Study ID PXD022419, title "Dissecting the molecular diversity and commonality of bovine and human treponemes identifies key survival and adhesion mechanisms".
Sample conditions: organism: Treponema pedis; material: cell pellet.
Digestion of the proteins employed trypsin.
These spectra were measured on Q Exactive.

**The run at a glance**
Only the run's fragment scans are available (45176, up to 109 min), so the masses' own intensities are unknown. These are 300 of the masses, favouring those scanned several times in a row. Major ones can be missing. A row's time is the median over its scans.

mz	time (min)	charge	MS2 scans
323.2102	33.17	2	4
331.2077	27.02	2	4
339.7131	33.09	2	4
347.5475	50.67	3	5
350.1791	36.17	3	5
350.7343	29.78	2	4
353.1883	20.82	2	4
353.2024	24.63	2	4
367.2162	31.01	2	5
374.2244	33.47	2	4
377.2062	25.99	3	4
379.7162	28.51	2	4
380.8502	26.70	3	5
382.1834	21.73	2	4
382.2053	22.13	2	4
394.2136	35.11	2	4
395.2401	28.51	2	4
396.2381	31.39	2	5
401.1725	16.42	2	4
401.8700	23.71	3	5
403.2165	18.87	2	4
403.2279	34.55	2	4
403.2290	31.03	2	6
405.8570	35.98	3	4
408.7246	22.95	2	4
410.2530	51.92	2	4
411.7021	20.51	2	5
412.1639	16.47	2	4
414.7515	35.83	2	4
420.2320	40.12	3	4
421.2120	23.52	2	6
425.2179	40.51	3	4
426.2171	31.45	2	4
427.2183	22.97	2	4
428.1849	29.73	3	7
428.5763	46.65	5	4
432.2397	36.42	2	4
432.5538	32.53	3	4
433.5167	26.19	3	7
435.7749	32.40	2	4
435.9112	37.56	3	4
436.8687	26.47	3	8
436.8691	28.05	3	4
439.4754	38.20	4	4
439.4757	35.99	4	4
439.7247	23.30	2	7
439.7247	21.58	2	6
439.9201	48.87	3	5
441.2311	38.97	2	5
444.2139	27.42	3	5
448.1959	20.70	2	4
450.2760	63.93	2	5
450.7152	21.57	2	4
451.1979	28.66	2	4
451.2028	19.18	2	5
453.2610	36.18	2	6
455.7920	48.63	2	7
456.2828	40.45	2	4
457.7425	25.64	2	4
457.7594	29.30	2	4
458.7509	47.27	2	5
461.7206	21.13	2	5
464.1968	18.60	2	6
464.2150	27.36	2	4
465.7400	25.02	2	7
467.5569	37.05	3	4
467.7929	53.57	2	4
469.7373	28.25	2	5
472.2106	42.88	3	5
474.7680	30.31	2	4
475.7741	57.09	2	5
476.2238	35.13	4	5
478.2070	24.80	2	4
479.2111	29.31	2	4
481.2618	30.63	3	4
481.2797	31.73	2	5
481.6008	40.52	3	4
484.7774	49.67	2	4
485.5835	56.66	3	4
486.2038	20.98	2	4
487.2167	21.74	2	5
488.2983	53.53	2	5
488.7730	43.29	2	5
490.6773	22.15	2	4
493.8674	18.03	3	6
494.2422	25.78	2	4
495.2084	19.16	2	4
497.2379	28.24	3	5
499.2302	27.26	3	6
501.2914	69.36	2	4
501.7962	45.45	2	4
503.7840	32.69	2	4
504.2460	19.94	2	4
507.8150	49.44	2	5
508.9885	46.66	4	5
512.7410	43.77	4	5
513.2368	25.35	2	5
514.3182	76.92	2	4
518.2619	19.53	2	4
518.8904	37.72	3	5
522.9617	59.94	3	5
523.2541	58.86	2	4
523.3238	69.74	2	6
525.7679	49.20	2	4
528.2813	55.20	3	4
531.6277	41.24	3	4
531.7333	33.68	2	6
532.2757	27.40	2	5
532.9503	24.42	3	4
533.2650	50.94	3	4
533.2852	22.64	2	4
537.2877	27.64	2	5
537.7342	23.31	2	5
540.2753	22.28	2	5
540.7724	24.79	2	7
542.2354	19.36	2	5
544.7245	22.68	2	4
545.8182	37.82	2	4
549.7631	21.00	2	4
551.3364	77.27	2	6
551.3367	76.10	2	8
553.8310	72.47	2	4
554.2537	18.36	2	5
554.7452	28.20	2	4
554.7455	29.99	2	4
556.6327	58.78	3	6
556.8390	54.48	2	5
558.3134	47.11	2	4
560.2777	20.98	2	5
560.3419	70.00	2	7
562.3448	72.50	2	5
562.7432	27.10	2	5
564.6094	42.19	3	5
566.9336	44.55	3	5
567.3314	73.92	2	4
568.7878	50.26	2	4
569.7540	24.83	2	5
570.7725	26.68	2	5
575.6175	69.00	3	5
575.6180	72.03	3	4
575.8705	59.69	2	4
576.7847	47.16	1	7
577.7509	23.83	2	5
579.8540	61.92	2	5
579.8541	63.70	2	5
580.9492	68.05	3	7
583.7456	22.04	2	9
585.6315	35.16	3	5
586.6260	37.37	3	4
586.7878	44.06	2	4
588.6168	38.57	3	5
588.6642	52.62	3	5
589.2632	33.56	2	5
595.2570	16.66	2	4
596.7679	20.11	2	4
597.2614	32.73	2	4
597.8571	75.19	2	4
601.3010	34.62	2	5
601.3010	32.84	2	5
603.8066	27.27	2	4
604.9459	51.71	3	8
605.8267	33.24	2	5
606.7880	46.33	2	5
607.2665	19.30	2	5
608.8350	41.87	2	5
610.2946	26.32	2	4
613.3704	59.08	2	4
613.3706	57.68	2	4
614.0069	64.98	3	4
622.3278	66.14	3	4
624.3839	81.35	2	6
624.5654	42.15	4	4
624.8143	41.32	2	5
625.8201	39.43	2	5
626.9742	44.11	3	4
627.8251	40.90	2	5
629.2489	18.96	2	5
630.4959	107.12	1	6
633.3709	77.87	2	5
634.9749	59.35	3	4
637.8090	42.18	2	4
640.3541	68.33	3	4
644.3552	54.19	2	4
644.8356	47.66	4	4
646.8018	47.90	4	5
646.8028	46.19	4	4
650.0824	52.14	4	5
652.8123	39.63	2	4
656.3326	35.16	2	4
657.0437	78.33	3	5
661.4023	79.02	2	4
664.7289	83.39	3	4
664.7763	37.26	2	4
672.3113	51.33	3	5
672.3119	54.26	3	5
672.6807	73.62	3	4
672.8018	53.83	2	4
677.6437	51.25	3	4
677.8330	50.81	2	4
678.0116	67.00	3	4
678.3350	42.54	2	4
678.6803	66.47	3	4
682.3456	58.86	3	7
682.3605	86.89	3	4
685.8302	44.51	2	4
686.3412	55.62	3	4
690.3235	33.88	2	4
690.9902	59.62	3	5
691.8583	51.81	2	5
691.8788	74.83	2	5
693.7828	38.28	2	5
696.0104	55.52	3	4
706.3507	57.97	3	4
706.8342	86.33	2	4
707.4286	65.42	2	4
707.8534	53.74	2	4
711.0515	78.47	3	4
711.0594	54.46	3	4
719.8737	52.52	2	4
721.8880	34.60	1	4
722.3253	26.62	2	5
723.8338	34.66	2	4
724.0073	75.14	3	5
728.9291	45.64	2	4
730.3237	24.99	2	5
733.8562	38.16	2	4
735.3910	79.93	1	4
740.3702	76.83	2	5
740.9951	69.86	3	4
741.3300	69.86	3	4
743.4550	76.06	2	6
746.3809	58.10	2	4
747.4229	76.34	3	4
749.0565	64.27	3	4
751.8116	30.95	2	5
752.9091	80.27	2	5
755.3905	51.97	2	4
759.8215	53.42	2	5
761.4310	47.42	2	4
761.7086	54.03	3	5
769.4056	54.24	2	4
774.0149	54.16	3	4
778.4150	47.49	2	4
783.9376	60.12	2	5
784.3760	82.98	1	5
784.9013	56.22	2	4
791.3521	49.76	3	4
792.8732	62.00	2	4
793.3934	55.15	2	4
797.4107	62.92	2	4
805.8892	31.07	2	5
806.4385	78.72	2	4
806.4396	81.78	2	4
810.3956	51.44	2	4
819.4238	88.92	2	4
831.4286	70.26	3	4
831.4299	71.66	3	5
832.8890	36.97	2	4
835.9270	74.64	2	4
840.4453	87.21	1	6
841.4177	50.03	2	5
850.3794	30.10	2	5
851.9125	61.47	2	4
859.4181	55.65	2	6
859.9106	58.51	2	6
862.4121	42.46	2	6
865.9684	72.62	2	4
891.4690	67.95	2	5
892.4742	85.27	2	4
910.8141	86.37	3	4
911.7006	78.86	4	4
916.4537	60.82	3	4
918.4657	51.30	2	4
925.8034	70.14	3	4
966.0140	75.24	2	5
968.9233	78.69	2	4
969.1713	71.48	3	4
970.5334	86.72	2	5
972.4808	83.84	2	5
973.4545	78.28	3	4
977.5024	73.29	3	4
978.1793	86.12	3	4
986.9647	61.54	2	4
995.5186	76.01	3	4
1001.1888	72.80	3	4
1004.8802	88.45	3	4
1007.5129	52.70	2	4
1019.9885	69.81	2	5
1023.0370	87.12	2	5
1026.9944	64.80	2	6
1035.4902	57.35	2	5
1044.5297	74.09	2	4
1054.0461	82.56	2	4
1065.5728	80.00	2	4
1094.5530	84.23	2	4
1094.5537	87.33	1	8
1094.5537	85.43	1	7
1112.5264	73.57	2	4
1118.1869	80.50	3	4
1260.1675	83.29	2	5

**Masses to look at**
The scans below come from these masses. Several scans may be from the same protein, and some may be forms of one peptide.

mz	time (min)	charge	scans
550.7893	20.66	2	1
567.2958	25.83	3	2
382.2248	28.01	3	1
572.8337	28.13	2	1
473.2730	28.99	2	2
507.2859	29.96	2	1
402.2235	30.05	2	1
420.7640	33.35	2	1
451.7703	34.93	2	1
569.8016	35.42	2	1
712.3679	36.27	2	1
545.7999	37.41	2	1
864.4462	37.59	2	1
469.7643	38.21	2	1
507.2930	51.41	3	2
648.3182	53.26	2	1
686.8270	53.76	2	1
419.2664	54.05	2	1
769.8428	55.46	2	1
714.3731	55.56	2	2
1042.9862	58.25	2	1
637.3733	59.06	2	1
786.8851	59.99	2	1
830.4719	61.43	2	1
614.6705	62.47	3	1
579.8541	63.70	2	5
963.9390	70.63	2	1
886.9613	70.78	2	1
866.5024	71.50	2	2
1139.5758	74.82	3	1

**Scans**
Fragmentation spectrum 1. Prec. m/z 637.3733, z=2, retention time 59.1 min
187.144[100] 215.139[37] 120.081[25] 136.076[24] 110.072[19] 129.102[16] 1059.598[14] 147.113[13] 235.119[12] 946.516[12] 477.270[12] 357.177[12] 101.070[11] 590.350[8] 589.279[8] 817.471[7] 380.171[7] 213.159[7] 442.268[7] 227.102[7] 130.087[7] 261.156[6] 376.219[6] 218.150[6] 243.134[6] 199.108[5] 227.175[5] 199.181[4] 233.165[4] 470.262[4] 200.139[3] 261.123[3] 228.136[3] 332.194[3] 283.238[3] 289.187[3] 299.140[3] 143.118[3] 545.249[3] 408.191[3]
Leading candidate: TILENILTSAAK [0.99]
Source protein: Uncharacterized protein (TPE_1948, S5ZP78, Treponema pedis)
Peak assignments: 187.144 is a2, 215.139 is b2, 129.102 is y1-18, 1059.598 is y10, 147.113 is y1, 946.516 is y9, 477.270 is y5, 357.177 is internal LEN, 590.350 is y6, 817.471 is y8, 442.268 is internal NILT, 130.087 is y1-17, 376.219 is y4, 218.150 is y2, 243.134 is internal LE, 227.175 is internal IL, 199.181 is internal IL-28, 470.262 is internal ILEN, 200.139 is y2-18, 228.136 is internal NI, 289.187 is y3

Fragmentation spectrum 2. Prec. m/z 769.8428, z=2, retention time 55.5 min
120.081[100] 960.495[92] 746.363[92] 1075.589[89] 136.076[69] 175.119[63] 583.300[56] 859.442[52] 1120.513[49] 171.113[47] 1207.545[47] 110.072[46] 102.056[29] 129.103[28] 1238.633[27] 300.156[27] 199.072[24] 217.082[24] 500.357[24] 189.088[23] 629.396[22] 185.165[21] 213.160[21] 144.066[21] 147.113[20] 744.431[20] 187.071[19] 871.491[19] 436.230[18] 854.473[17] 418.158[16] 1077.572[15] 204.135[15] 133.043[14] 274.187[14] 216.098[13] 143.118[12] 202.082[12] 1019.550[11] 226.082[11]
Leading candidate: unidentified

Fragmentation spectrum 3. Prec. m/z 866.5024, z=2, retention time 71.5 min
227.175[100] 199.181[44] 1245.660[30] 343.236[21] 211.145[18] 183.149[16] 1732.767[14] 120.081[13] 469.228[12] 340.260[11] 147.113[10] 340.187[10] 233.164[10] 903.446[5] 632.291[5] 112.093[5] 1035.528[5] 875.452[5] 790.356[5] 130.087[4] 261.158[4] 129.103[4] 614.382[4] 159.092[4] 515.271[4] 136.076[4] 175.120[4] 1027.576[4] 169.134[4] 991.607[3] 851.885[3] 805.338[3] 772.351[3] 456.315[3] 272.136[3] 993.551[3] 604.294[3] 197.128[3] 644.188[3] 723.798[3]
Leading candidate: ILIFPLEEYSALPVK [0.99]
Source protein: Uncharacterized protein (TPE_1948, S5ZP78, Treponema pedis)
Peak assignments: 227.175 is b2, 199.181 is a2, 1245.660 is y11, 343.236 is y3, 211.145 is internal PL, 183.149 is internal PL-28, 120.081 is imm F, 469.228 is internal PLEE, 340.260 is b3, 147.113 is y1, 340.187 is internal PLE, 233.164 is internal IF-28, 632.291 is internal PLEEY, 1035.528 is y9, 130.087 is y1-17, 261.158 is internal IF, 129.103 is y1-18, 614.382 is y6, 136.076 is imm Y, 169.134 is internal PV-28, 456.315 is y4, 197.128 is internal PV

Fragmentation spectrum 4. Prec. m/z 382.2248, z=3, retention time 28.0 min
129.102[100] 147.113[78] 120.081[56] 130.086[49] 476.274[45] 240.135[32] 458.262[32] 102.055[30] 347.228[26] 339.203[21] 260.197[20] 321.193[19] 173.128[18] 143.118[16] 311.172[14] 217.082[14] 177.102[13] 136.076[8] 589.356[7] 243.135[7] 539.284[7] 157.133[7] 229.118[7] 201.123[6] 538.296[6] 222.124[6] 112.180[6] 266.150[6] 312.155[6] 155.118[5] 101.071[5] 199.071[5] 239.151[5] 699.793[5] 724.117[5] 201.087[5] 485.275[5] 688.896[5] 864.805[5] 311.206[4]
Leading candidate: QKVEAIESIK [0.99]
Source protein: Large ribosomal subunit protein uL10 (rplJ, S5ZK46, Treponema pedis)
Peak assignments: 129.102 is y1-18, 147.113 is y1, 130.086 is y1-17, 476.274 is y4, 240.135 is b2-17, 458.262 is y4-18, 102.055 is imm E, 347.228 is y3, 339.203 is b3-17, 260.197 is y2, 173.128 is internal SI-28, 217.082 is internal ES, 589.356 is y5, 243.135 is b4^2, 539.284 is b5-17, 229.118 is internal VE, 201.123 is internal SI, 538.296 is b5-18, 101.071 is a1, 199.071 is internal ES-18, 239.151 is b2-18, 201.087 is internal EA, 485.275 is b4

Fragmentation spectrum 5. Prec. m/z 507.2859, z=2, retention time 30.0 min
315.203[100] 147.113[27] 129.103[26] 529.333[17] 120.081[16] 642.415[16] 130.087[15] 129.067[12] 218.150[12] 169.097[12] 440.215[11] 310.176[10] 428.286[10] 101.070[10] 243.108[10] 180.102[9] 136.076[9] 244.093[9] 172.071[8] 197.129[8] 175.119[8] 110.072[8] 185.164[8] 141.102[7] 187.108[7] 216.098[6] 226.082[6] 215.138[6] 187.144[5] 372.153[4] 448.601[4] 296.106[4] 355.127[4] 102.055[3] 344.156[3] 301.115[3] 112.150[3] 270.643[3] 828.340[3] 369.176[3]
Leading candidate: AGNEITLPAK [0.99]
Source protein: Iron compound ABC transporter periplasmic iron compound-binding protein (TPE_1145, S5ZU07, Treponema pedis)
Peak assignments: 315.203 is y3, 147.113 is y1, 129.103 is y1-18, 529.333 is y5, 642.415 is y6, 130.087 is y1-17, 129.067 is b2, 218.150 is y2, 169.097 is internal PA, 428.286 is y4, 101.070 is a2, 243.108 is b3, 244.093 is internal NE, 172.071 is internal GN, 197.129 is internal IT-18, 141.102 is internal PA-28, 216.098 is internal NE-28, 226.082 is b3-17, 215.138 is internal IT, 187.144 is internal IT-28, 372.153 is b4, 355.127 is b4-17, 102.055 is imm E, 344.156 is a4, 301.115 is internal GNE

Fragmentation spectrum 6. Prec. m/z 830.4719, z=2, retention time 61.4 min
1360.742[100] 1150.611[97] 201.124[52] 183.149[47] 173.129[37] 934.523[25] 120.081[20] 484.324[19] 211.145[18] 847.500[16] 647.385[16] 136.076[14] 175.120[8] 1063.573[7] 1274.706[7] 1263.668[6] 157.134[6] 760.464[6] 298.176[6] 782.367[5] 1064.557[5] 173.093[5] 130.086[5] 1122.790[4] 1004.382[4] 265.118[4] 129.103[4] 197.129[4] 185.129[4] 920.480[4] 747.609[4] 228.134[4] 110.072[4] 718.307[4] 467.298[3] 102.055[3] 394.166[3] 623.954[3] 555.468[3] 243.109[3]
Leading candidate: SLVPISESSLYPVLR [0.99]
Source protein: PadR family transcriptional regulator (TPE_0138, S6A7T2, Treponema pedis)
Peak assignments: 1360.742 is y12, 1150.611 is y10, 201.124 is b2, 183.149 is internal PI-28, 173.129 is a2, 934.523 is y8, 484.324 is y4, 211.145 is internal PI, 847.500 is y7, 647.385 is y5, 136.076 is imm Y, 175.120 is y1, 1063.573 is y9, 760.464 is y6, 298.176 is internal PIS, 197.129 is internal VP, 467.298 is y4-17, 102.055 is imm E

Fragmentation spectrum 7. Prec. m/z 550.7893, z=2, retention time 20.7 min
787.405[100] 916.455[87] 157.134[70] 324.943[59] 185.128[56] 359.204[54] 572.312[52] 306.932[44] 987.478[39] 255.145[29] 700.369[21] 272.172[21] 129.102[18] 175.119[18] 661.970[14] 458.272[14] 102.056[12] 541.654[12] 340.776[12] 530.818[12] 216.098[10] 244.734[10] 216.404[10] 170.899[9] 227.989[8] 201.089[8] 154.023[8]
Leading candidate: LAESQNVSPR [0.99]
Source protein: Uncharacterized protein (TPE_1948, S5ZP78, Treponema pedis)
Peak assignments: 787.405 is y7, 916.455 is y8, 157.134 is a2, 185.128 is b2, 359.204 is y3, 572.312 is y5, 987.478 is y9, 255.145 is y2-17, 700.369 is y6, 272.172 is y2, 175.119 is y1, 458.272 is y4, 102.056 is imm E, 216.098 is internal SQ, 201.089 is internal AE

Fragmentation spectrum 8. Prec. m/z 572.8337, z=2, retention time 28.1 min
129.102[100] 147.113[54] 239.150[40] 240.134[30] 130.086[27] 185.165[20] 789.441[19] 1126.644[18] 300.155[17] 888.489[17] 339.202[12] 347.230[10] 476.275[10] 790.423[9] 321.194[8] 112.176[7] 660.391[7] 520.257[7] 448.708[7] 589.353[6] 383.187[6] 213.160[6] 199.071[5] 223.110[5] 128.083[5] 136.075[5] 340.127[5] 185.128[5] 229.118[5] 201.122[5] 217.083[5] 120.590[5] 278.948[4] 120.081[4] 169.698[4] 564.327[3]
The same neutral mass as scan 4, at another charge and at about the same time. Recurring here: scan 4's y1, y3, y4 and y5.
Leading candidate: QKVEAIESIK [0.99]
Source protein: Large ribosomal subunit protein uL10 (rplJ, S5ZK46, Treponema pedis)
Peak assignments: 129.102 is y1-18, 147.113 is y1, 239.150 is b2-18, 240.134 is b2-17, 130.086 is y1-17, 789.441 is y7, 300.155 is internal VEA, 888.489 is y8, 339.202 is b3-17, 347.230 is y3, 476.275 is y4, 660.391 is y6, 589.353 is y5, 199.071 is internal ES-18, 185.128 is internal AI, 229.118 is internal VE, 201.122 is internal SI, 217.083 is internal ES, 564.327 is precursor-17^2

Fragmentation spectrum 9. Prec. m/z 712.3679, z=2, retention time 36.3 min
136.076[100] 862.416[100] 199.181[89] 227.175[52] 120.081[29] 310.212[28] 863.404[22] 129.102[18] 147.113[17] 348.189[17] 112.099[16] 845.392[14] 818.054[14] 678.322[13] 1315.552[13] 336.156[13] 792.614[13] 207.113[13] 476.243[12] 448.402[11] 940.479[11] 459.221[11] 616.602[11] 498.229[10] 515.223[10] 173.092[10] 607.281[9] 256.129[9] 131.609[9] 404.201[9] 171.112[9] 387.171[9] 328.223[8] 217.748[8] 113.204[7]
Leading candidate: LITAYPSAMQNSK [0.99]
Source protein: Uncharacterized protein (TPE_1948, S5ZP78, Treponema pedis)
Peak assignments: 136.076 is imm Y, 862.416 is y8, 199.181 is a2, 227.175 is b2, 310.212 is b3-18, 129.102 is y1-18, 147.113 is y1, 348.189 is y3, 845.392 is y8-17, 678.322 is y6, 336.156 is internal TAY, 476.243 is y4, 459.221 is y4-17, 173.092 is internal TA, 607.281 is y5, 256.129 is internal PSA, 387.171 is internal PSAM, 328.223 is b3

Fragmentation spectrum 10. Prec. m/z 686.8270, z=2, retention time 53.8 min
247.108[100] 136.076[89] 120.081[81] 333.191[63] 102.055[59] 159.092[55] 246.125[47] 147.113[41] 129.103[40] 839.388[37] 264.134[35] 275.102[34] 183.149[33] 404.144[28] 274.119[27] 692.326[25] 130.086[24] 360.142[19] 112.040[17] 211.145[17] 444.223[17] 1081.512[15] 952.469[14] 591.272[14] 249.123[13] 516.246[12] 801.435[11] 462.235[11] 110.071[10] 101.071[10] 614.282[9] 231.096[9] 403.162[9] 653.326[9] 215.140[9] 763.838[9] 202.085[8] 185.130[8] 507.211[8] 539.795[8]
Leading candidate: QYELFTEEWK [0.99]
Source protein: PadR family transcriptional regulator (TPE_0138, S6A7T2, Treponema pedis)
Peak assignments: 136.076 is imm Y, 120.081 is imm F, 333.191 is y2, 102.055 is imm E, 159.092 is imm W, 147.113 is y1, 129.103 is y1-18, 839.388 is y6, 264.134 is a2, 275.102 is b2-17, 404.144 is b3-17, 274.119 is b2-18, 692.326 is y5, 130.086 is y1-17, 444.223 is y3-18, 1081.512 is y8, 952.469 is y7, 591.272 is y4, 249.123 is internal FT, 516.246 is b4-18, 462.235 is y3, 101.071 is a1, 614.282 is y9-17^2, 231.096 is internal TE, 403.162 is b3-18

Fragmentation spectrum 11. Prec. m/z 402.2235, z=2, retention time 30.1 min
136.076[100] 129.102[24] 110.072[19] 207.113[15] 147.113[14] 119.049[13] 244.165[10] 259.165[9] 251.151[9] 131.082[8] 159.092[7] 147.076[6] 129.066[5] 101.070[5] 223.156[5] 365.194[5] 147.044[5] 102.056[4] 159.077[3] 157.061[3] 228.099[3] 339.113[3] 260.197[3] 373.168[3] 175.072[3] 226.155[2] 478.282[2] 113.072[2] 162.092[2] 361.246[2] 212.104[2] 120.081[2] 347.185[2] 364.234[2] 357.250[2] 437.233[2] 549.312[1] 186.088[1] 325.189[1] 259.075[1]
Leading candidate: AGWQTLK [0.90]
Source protein: Iron compound ABC transporter periplasmic iron compound-binding protein (TPE_1145, S5ZU07, Treponema pedis)
Peak assignments: 129.102 is y1-18, 147.113 is y1, 159.092 is imm W, 129.066 is b2, 101.070 is a2, 260.197 is y2, 361.246 is y3

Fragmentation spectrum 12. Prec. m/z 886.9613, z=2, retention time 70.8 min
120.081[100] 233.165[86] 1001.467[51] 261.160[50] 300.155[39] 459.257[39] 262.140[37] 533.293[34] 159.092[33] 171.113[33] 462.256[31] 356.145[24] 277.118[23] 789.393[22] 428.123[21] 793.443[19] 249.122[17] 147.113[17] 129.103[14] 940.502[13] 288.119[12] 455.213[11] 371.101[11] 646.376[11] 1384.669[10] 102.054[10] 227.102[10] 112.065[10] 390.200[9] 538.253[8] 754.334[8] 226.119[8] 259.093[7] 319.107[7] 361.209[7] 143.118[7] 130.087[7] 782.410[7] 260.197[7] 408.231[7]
Leading candidate: IFEENSLFFLATVDK [0.99]
Source protein: (3R)-hydroxymyristoyl-ACP dehydratase (TPE_1820, S6A8R6, Treponema pedis)
Peak assignments: 120.081 is imm F, 233.165 is a2, 261.160 is b2, 262.140 is y2, 533.293 is y5, 462.256 is y4, 277.118 is internal FE, 793.443 is y7, 249.122 is internal FE-28, 147.113 is y1, 129.103 is y1-18, 940.502 is y8, 646.376 is y6, 102.054 is imm E, 390.200 is b3, 259.093 is internal EE, 361.209 is y3, 130.087 is y1-17, 408.231 is internal LFF

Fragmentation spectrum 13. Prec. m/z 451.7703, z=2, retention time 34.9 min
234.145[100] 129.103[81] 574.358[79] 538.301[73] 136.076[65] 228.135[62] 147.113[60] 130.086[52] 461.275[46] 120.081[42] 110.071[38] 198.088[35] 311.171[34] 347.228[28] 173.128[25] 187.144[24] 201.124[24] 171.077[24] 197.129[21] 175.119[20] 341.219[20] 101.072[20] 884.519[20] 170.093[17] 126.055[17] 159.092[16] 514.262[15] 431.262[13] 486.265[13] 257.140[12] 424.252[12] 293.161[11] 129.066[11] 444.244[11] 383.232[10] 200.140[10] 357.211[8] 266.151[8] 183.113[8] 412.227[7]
Leading candidate: QSILNLSK [0.98]
Source protein: Uncharacterized protein (TPE_1948, S5ZP78, Treponema pedis)
Peak assignments: 234.145 is y2, 129.103 is y1-18, 574.358 is y5, 538.301 is b5-18, 228.135 is internal LN, 147.113 is y1, 130.086 is y1-17, 461.275 is y4, 198.088 is b2-18, 311.171 is b3-18, 347.228 is y3, 173.128 is internal SI-28, 201.124 is internal SI, 341.219 is internal ILN, 101.072 is a1, 424.252 is b4-18, 444.244 is y4-17, 200.140 is internal LN-28, 183.113 is internal SI-18

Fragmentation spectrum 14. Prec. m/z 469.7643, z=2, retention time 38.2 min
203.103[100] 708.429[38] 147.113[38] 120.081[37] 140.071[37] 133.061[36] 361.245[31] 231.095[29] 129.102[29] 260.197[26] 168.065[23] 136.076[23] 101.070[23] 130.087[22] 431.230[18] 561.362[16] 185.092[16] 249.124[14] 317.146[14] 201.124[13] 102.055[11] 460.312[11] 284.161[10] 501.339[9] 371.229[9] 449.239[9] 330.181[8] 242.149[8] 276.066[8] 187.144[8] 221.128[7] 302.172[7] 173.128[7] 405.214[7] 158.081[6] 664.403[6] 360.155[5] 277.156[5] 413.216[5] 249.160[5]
Leading candidate: TEFTVTLK [0.99]
Source protein: Large ribosomal subunit protein bL12 (rplL, A0AA87NPY7, Treponema medium)
Peak assignments: 203.103 is a2, 708.429 is y6, 147.113 is y1, 120.081 is imm F, 361.245 is y3, 231.095 is b2, 129.102 is y1-18, 260.197 is y2, 130.087 is y1-17, 561.362 is y5, 249.124 is internal FT, 201.124 is internal TV, 102.055 is imm E, 460.312 is y4, 284.161 is internal TVT-18, 449.239 is internal FTVT, 221.128 is internal FT-28, 302.172 is internal TVT, 173.128 is internal TV-28, 360.155 is b3-18

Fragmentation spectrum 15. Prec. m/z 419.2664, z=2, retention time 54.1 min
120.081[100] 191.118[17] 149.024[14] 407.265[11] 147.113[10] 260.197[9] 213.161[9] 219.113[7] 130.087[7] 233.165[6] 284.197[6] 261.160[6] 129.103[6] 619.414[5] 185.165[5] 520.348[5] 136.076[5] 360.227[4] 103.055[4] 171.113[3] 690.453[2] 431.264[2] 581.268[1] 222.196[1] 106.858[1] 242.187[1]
Leading candidate: FAVIFLK [0.99]
Source protein: Uncharacterized protein (TPE_1948, S5ZP78, Treponema pedis)
Peak assignments: 120.081 is imm F, 191.118 is a2, 407.265 is y3, 147.113 is y1, 260.197 is y2, 213.161 is internal VI, 219.113 is b2, 130.087 is y1-17, 233.165 is internal IF-28, 284.197 is internal AVI, 261.160 is internal IF, 129.103 is y1-18, 619.414 is y5, 185.165 is internal VI-28, 520.348 is y4, 360.227 is internal VIF, 171.113 is internal AV, 690.453 is y6, 431.264 is b4, 242.187 is y2-18

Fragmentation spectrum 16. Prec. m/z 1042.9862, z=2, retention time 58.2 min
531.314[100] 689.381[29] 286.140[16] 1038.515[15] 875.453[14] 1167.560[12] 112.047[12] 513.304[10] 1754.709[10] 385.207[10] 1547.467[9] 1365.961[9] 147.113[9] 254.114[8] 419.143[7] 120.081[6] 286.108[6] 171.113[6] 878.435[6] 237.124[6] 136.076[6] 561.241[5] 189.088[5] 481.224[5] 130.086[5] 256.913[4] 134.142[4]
Leading candidate: LGDSTDDLTEYWGTPSSIK [0.90]
Source protein: Uncharacterized protein (TPE_1948, S5ZP78, Treponema pedis)
Peak assignments: 531.314 is y5, 689.381 is y7, 286.140 is b3, 1038.515 is y9, 875.453 is y8, 1167.560 is y10, 513.304 is y5-18, 385.207 is internal PSSI, 147.113 is y1, 419.143 is internal DSTD, 171.113 is b2, 136.076 is imm Y, 189.088 is internal ST, 130.086 is y1-17

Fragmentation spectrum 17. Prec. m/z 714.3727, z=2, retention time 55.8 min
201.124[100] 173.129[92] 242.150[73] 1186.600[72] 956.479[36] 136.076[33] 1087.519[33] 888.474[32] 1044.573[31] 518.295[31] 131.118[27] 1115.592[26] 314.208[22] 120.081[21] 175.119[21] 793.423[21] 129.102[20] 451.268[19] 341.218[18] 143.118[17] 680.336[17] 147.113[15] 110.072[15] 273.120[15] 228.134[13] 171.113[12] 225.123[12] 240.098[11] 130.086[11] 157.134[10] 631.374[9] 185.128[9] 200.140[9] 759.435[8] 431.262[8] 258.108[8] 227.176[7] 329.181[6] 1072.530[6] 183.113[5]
Leading candidate: IQVMYLNDYIR [0.99]
Source protein: Uncharacterized protein (TPE_1948, S5ZP78, Treponema pedis)
Peak assignments: 242.150 is b2, 1186.600 is y9, 956.479 is y7, 136.076 is imm Y, 1087.519 is y8, 175.119 is y1, 793.423 is y6, 451.268 is y3, 341.218 is b3, 680.336 is y5, 225.123 is b2-17
Probable second peptide in the scan: SLLAGVEQISNAVK, 2+, precursor 714.91. Ions: 147.113 is y1, 201.124 is b2, 314.208 is b3, 431.262 is y4, 518.295 is y5, 631.374 is y6, 759.435 is y7, 888.474 is y8, 1044.573 is y10

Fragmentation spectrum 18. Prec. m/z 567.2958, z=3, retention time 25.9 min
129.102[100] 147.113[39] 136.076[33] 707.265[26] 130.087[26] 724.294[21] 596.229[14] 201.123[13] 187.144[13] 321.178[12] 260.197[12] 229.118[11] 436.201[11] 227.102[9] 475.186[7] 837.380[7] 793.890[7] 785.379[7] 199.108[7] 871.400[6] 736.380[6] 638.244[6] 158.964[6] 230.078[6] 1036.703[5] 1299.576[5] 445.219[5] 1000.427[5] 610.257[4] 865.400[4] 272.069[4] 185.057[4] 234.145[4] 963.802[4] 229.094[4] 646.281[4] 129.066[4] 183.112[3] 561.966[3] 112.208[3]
Leading candidate: IDNNSSSRPNQNIIK [0.85]
Source protein: Iron compound ABC transporter periplasmic iron compound-binding protein (TPE_1145, S5ZU07, Treponema pedis)
Peak assignments: 129.102 is y1-18, 147.113 is y1, 130.087 is y1-17, 201.123 is a2, 187.144 is y3^2, 260.197 is y2, 229.118 is b2, 793.890 is y14^2, 785.379 is y14-17^2, 736.380 is y13^2

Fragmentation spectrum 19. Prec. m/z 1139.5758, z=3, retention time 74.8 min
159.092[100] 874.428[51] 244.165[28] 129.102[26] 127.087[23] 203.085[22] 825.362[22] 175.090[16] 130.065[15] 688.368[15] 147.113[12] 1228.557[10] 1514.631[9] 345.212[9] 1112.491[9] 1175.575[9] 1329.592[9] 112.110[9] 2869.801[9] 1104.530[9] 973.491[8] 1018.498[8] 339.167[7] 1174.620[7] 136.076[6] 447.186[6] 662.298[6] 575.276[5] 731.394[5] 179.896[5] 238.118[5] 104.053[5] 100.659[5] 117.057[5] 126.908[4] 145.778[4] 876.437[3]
Leading candidate: IAFEDANIKDVDAWLTGPTALAMVGEDANVAAK [0.60]
Source protein: Large ribosomal subunit protein uL10 (rplJ, S5ZK46, Treponema pedis), if the peptide is right
Peak assignments: 159.092 is imm W, 874.428 is b8, 129.102 is y1-18, 203.085 is internal AM, 175.090 is internal AM-28, 688.368 is y7, 147.113 is y1, 1175.575 is y12, 1104.530 is y11, 973.491 is y10, 104.053 is imm M

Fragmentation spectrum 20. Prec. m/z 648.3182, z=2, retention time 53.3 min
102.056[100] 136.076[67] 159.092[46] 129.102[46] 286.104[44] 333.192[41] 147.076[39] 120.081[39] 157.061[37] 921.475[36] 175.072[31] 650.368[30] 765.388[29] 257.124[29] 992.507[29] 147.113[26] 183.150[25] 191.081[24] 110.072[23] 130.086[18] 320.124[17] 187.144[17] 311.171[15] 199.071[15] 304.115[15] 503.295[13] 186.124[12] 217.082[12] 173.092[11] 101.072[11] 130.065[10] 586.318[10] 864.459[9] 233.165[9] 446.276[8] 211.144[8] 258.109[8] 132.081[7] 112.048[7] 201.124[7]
Leading candidate: SSEAGVDFGLWK [0.99]
Source protein: TIGR02757 family protein (TPE_0576, S5ZKK0, Treponema pedis)
Peak assignments: 102.056 is imm E, 159.092 is imm W, 129.102 is y1-18, 286.104 is b3-18, 333.192 is y2, 147.076 is a2, 120.081 is imm F, 157.061 is b2-18, 921.475 is y8, 175.072 is b2, 650.368 is y5, 765.388 is y6, 992.507 is y9, 147.113 is y1, 130.086 is y1-17, 320.124 is internal DFG, 199.071 is internal SE-18, 304.115 is b3, 503.295 is y4, 217.082 is internal SE, 864.459 is y7, 446.276 is y3, 258.109 is internal EAG

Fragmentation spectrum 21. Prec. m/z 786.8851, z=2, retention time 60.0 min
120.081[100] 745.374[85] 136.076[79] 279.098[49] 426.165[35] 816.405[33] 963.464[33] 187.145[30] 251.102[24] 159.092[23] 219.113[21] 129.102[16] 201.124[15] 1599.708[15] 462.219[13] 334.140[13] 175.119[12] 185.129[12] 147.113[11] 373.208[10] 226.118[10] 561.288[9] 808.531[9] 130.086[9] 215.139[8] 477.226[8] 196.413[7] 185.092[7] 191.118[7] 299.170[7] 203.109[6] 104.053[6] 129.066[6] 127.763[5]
Leading candidate: YDFALFAPSVEGEK [0.99]
Source protein: TIGR02757 family protein (TPE_0576, S5ZKK0, Treponema pedis)
Peak assignments: 120.081 is imm F, 745.374 is y7, 136.076 is imm Y, 279.098 is b2, 426.165 is b3, 816.405 is y8, 251.102 is a2, 219.113 is internal FA, 129.102 is y1-18, 462.219 is y4, 334.140 is internal DFA, 185.129 is internal AL, 147.113 is y1, 561.288 is y5, 130.086 is y1-17, 185.092 is internal PS, 191.118 is internal FA-28

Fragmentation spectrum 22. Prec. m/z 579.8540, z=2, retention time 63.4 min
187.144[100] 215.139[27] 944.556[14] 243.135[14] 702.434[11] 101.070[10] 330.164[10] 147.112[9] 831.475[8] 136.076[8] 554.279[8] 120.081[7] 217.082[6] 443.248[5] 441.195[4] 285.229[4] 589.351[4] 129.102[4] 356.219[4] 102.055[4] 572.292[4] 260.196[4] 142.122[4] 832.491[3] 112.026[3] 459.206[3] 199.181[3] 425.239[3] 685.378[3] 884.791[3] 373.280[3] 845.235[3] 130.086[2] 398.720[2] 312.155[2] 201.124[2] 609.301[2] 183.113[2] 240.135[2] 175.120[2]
Leading candidate: TILELSELIK [0.99]
Source protein: Large ribosomal subunit protein bL12 (rplL, A0AA87NPY7, Treponema medium)
Peak assignments: 187.144 is a2, 215.139 is b2, 944.556 is y8, 243.135 is internal LE, 702.434 is y6, 330.164 is internal ELS, 147.112 is y1, 831.475 is y7, 217.082 is internal SE, 443.248 is internal LELS, 589.351 is y5, 129.102 is y1-18, 356.219 is internal ILE, 102.055 is imm E, 260.196 is y2, 459.206 is internal ELSE, 373.280 is y3, 130.086 is y1-17, 312.155 is internal ELS-18, 201.124 is internal LS, 183.113 is internal LS-18

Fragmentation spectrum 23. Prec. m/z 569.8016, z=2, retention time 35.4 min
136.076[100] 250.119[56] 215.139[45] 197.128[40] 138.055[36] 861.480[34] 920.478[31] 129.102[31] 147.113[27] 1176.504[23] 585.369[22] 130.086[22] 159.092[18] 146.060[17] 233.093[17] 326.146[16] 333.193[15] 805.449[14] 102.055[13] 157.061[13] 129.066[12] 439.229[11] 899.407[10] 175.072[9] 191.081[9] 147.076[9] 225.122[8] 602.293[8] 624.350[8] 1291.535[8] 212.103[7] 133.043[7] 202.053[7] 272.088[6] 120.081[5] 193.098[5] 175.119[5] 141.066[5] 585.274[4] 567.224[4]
Leading candidate: NYPNNLYIK [0.40]
Source protein: Uncharacterized protein (TPE_1948, S5ZP78, Treponema pedis), if the peptide is right
Peak assignments: 136.076 is imm Y, 250.119 is a2, 861.480 is y7, 129.102 is y1-18, 147.113 is y1, 130.086 is y1-17, 326.146 is internal PNN, 439.229 is internal PNNL, 602.293 is internal PNNLY

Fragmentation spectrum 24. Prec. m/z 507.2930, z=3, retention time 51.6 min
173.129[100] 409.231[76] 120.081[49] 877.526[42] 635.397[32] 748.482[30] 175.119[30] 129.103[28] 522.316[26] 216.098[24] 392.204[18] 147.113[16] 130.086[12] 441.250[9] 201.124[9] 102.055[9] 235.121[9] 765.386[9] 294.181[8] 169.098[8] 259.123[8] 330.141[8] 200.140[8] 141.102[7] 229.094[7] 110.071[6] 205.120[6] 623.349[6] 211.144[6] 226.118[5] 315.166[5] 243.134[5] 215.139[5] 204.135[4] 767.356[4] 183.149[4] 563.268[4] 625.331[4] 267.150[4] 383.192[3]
Leading candidate: SLTNNIEILLPHR [0.99]
Source protein: (3R)-hydroxymyristoyl-ACP dehydratase (TPE_1820, S6A8R6, Treponema pedis)
Peak assignments: 173.129 is a2, 409.231 is y3, 877.526 is y7, 635.397 is y5, 748.482 is y6, 175.119 is y1, 522.316 is y4, 216.098 is internal TN, 392.204 is y3-17, 201.124 is b2, 102.055 is imm E, 235.121 is internal PH, 330.141 is internal TNN, 229.094 is internal NN, 110.071 is imm H, 205.120 is y3^2, 211.144 is internal LP, 243.134 is internal IE, 215.139 is internal LT, 183.149 is internal LP-28, 625.331 is b6-18

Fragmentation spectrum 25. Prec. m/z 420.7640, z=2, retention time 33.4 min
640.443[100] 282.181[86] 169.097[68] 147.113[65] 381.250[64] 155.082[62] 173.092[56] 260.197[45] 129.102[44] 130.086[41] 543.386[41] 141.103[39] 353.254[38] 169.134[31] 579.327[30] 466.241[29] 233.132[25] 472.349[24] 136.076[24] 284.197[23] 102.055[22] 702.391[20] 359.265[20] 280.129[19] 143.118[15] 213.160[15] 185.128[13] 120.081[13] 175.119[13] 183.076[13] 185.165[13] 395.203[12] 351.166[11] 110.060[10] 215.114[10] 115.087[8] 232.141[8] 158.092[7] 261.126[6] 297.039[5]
Leading candidate: EAPALVIK [0.99]
Source protein: Large ribosomal subunit protein uL10 (rplJ, S5ZK46, Treponema pedis)
Peak assignments: 640.443 is y6, 282.181 is internal PAL, 147.113 is y1, 381.250 is internal PALV, 173.092 is a2, 260.197 is y2, 129.102 is y1-18, 130.086 is y1-17, 543.386 is y5, 472.349 is y4, 284.197 is internal ALV, 102.055 is a1, 359.265 is y3, 280.129 is b3-18, 183.076 is b2-18, 351.166 is b4-18

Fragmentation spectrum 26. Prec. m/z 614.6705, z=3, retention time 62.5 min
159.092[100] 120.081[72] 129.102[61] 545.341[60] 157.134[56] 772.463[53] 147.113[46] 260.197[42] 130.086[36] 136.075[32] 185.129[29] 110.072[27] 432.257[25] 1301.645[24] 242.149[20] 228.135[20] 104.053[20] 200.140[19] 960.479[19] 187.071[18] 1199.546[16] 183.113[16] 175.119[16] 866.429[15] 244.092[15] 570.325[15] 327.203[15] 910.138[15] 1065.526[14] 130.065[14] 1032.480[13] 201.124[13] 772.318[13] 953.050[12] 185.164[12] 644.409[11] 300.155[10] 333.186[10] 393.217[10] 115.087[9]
Leading candidate: ALDLKPDWMGAVLVSAR [0.99]
Source protein: Uncharacterized protein (TPE_1640, S5ZNH6, Treponema pedis)
Peak assignments: 159.092 is imm W, 545.341 is y5, 157.134 is a2, 772.463 is y8, 185.129 is b2, 432.257 is y4, 228.135 is internal GAV, 104.053 is imm M, 175.119 is y1, 644.409 is y6, 300.155 is b3, 333.186 is y3

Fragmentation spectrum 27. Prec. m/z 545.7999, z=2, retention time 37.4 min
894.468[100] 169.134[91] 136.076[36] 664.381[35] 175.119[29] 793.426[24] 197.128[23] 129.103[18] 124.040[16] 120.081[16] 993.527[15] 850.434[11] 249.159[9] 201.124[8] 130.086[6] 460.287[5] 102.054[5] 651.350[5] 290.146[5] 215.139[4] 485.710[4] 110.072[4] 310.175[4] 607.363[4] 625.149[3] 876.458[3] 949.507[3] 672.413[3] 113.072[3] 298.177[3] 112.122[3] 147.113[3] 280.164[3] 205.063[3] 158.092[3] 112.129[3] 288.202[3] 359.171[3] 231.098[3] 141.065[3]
Leading candidate: PVTEGFTAIR [0.90]
Peak assignments: 894.468 is y8, 169.134 is a2, 664.381 is y6, 175.119 is y1, 793.426 is y7, 197.128 is b2, 120.081 is imm F, 993.527 is y9, 201.124 is internal VT, 460.287 is y4, 102.054 is imm E, 607.363 is y5, 876.458 is y8-18, 298.177 is b3, 280.164 is b3-18, 158.092 is y1-17, 288.202 is y2, 231.098 is internal TE

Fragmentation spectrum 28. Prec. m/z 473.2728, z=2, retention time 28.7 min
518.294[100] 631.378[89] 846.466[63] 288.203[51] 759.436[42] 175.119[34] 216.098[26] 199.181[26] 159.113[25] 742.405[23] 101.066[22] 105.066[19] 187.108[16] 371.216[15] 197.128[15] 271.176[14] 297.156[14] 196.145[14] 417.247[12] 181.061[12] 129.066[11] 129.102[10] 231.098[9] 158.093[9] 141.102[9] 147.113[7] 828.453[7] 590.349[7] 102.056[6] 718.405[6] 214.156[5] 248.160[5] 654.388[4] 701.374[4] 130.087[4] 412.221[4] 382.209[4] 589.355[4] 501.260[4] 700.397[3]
Leading candidate: VSQITELR [0.99]
Source protein: Large ribosomal subunit protein uL10 (rplJ, S5ZK46, Treponema pedis)
Peak assignments: 518.294 is y4, 631.378 is y5, 846.466 is y7, 288.203 is y2, 759.436 is y6, 175.119 is y1, 216.098 is internal SQ, 159.113 is a2, 742.405 is y6-17, 187.108 is b2, 371.216 is y6-18^2, 271.176 is y2-17, 297.156 is b3-18, 417.247 is y3, 231.098 is internal TE, 158.093 is y1-17, 828.453 is y7-18, 102.056 is imm E

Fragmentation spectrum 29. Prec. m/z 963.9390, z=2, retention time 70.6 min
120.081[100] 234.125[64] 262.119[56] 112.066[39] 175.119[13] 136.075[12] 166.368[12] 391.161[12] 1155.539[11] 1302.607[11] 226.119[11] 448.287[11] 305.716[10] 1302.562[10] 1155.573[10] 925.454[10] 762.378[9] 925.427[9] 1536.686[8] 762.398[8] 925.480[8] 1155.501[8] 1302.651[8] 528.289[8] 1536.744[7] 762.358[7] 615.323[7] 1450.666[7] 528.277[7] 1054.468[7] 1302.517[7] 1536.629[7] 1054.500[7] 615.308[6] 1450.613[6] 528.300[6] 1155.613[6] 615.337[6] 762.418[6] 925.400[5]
Leading candidate: NFESFFTEYFSPQQR [0.99]
Source protein: Uncharacterized protein (TPE_1948, S5ZP78, Treponema pedis)
Peak assignments: 120.081 is imm F, 234.125 is a2, 262.119 is b2, 175.119 is y1, 136.075 is imm Y, 391.161 is b3, 1155.539 is y9, 1302.607 is y10, 226.119 is internal PQ, 925.454 is y7, 1536.686 is y12, 762.398 is y6, 528.289 is y4, 615.323 is y5, 1054.500 is y8

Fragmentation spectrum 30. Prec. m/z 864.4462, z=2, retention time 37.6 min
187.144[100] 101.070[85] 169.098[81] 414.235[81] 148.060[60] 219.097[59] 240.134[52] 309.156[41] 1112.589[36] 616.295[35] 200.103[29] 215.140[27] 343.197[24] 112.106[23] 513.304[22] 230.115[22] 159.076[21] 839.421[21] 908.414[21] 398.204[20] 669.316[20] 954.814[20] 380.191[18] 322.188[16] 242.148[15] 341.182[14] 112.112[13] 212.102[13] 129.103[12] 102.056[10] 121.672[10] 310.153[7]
Leading candidate: TLQAVVDKGEAPAASAAE [0.90]
Source protein: Large ribosomal subunit protein uL10 (rplJ, S5ZK46, Treponema pedis)
Peak assignments: 187.144 is a2, 101.070 is imm Q, 169.098 is internal AP, 414.235 is b4, 148.060 is y1, 219.097 is y2, 240.134 is internal APA, 1112.589 is b11, 616.295 is y7, 200.103 is internal QA, 215.140 is b2, 343.197 is b3, 513.304 is b5, 230.115 is internal AAS, 159.076 is internal AS, 398.204 is internal PAASA, 669.316 is y8-18, 242.148 is internal LQ, 212.102 is internal AAS-18, 102.056 is imm E

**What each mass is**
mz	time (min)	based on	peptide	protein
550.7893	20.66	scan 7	LAESQNVSPR	Uncharacterized protein (S5ZP78)
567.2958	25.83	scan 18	IDNNSSSRPNQNIIK	Iron compound ABC transporter periplasmic iron compound-binding protein (S5ZU07)
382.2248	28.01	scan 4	QKVEAIESIK	rplJ
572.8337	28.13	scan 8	QKVEAIESIK	rplJ
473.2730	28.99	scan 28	VSQITELR	rplJ
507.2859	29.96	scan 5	AGNEITLPAK	Iron compound ABC transporter periplasmic iron compound-binding protein (S5ZU07)
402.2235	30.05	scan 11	AGWQTLK	Iron compound ABC transporter periplasmic iron compound-binding protein (S5ZU07)
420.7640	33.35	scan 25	EAPALVIK	rplJ
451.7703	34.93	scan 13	QSILNLSK	Uncharacterized protein (S5ZP78)
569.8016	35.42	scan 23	NYPNNLYIK (only a guess)	Uncharacterized protein (S5ZP78), if the peptide is right
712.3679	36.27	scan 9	LITAYPSAMQNSK	Uncharacterized protein (S5ZP78)
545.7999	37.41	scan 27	PVTEGFTAIR	-
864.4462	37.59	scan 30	TLQAVVDKGEAPAASAAE	rplJ
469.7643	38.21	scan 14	TEFTVTLK	rplL
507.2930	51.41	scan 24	SLTNNIEILLPHR	(3R)-hydroxymyristoyl-ACP dehydratase (S6A8R6)
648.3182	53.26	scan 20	SSEAGVDFGLWK	TIGR02757 family protein (S5ZKK0)
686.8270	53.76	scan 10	QYELFTEEWK	PadR family transcriptional regulator (S6A7T2)
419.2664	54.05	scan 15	FAVIFLK	Uncharacterized protein (S5ZP78)
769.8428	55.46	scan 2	unknown	-
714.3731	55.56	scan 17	IQVMYLNDYIR	Uncharacterized protein (S5ZP78)
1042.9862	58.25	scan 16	LGDSTDDLTEYWGTPSSIK	Uncharacterized protein (S5ZP78)
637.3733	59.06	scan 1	TILENILTSAAK	Uncharacterized protein (S5ZP78)
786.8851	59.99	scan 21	YDFALFAPSVEGEK	TIGR02757 family protein (S5ZKK0)
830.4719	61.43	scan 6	SLVPISESSLYPVLR	PadR family transcriptional regulator (S6A7T2)
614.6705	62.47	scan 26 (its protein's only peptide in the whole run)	ALDLKPDWMGAVLVSAR	Uncharacterized protein (S5ZNH6) (rests on one peptide)
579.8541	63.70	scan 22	TILELSELIK	rplL
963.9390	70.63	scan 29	NFESFFTEYFSPQQR	Uncharacterized protein (S5ZP78)
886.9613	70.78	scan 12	IFEENSLFFLATVDK	(3R)-hydroxymyristoyl-ACP dehydratase (S6A8R6)
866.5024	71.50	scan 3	ILIFPLEEYSALPVK	Uncharacterized protein (S5ZP78)
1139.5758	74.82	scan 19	IAFEDANIKDVDAWLTGPTALAMVGEDANVAAK (uncertain)	rplJ, if the peptide is right

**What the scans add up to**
- Scans 1, 3, 7, 9, 13, 15, 16, 17 and 29: 9 peptides of Uncharacterized protein (TPE_1948, S5ZP78, Treponema pedis). These scans cover residues 120-129, 184-190, 218-232, 270-277, 309-321, 436-447, 490-504, 508-526 and 603-613 of its 619 residues. Scan 23 may belong here too.
- Scans 4, 8, 25, 28 and 30: 4 peptides of Large ribosomal subunit protein uL10 (rplJ, S5ZK46, Treponema pedis). These scans cover residues 11-20, 39-46, 106-113 and 157-174 of its 174 residues. Scan 19 may belong here too.
- Scans 5, 11 and 18: 3 peptides of Iron compound ABC transporter periplasmic iron compound-binding protein (TPE_1145, S5ZU07, Treponema pedis). These scans cover residues 43-52, 268-274 and 284-298 of its 313 residues.
- Scans 6 and 10: 2 peptides of PadR family transcriptional regulator (TPE_0138, S6A7T2, Treponema pedis). These scans cover residues 34-48 and 80-89 of its 104 residues.
- Scans 12 and 24: 2 peptides of (3R)-hydroxymyristoyl-ACP dehydratase (TPE_1820, S6A8R6, Treponema pedis). These scans cover residues 2-14 and 76-90 of its 143 residues.
- Scans 14 and 22: 2 peptides of Large ribosomal subunit protein bL12 (rplL, A0AA87NPY7, Treponema medium). These scans cover residues 17-26 and 58-65 of its 129 residues.
- Scans 20 and 21: 2 peptides of TIGR02757 family protein (TPE_0576, S5ZKK0, Treponema pedis). These scans cover residues 177-188 and 241-254 of its 254 residues.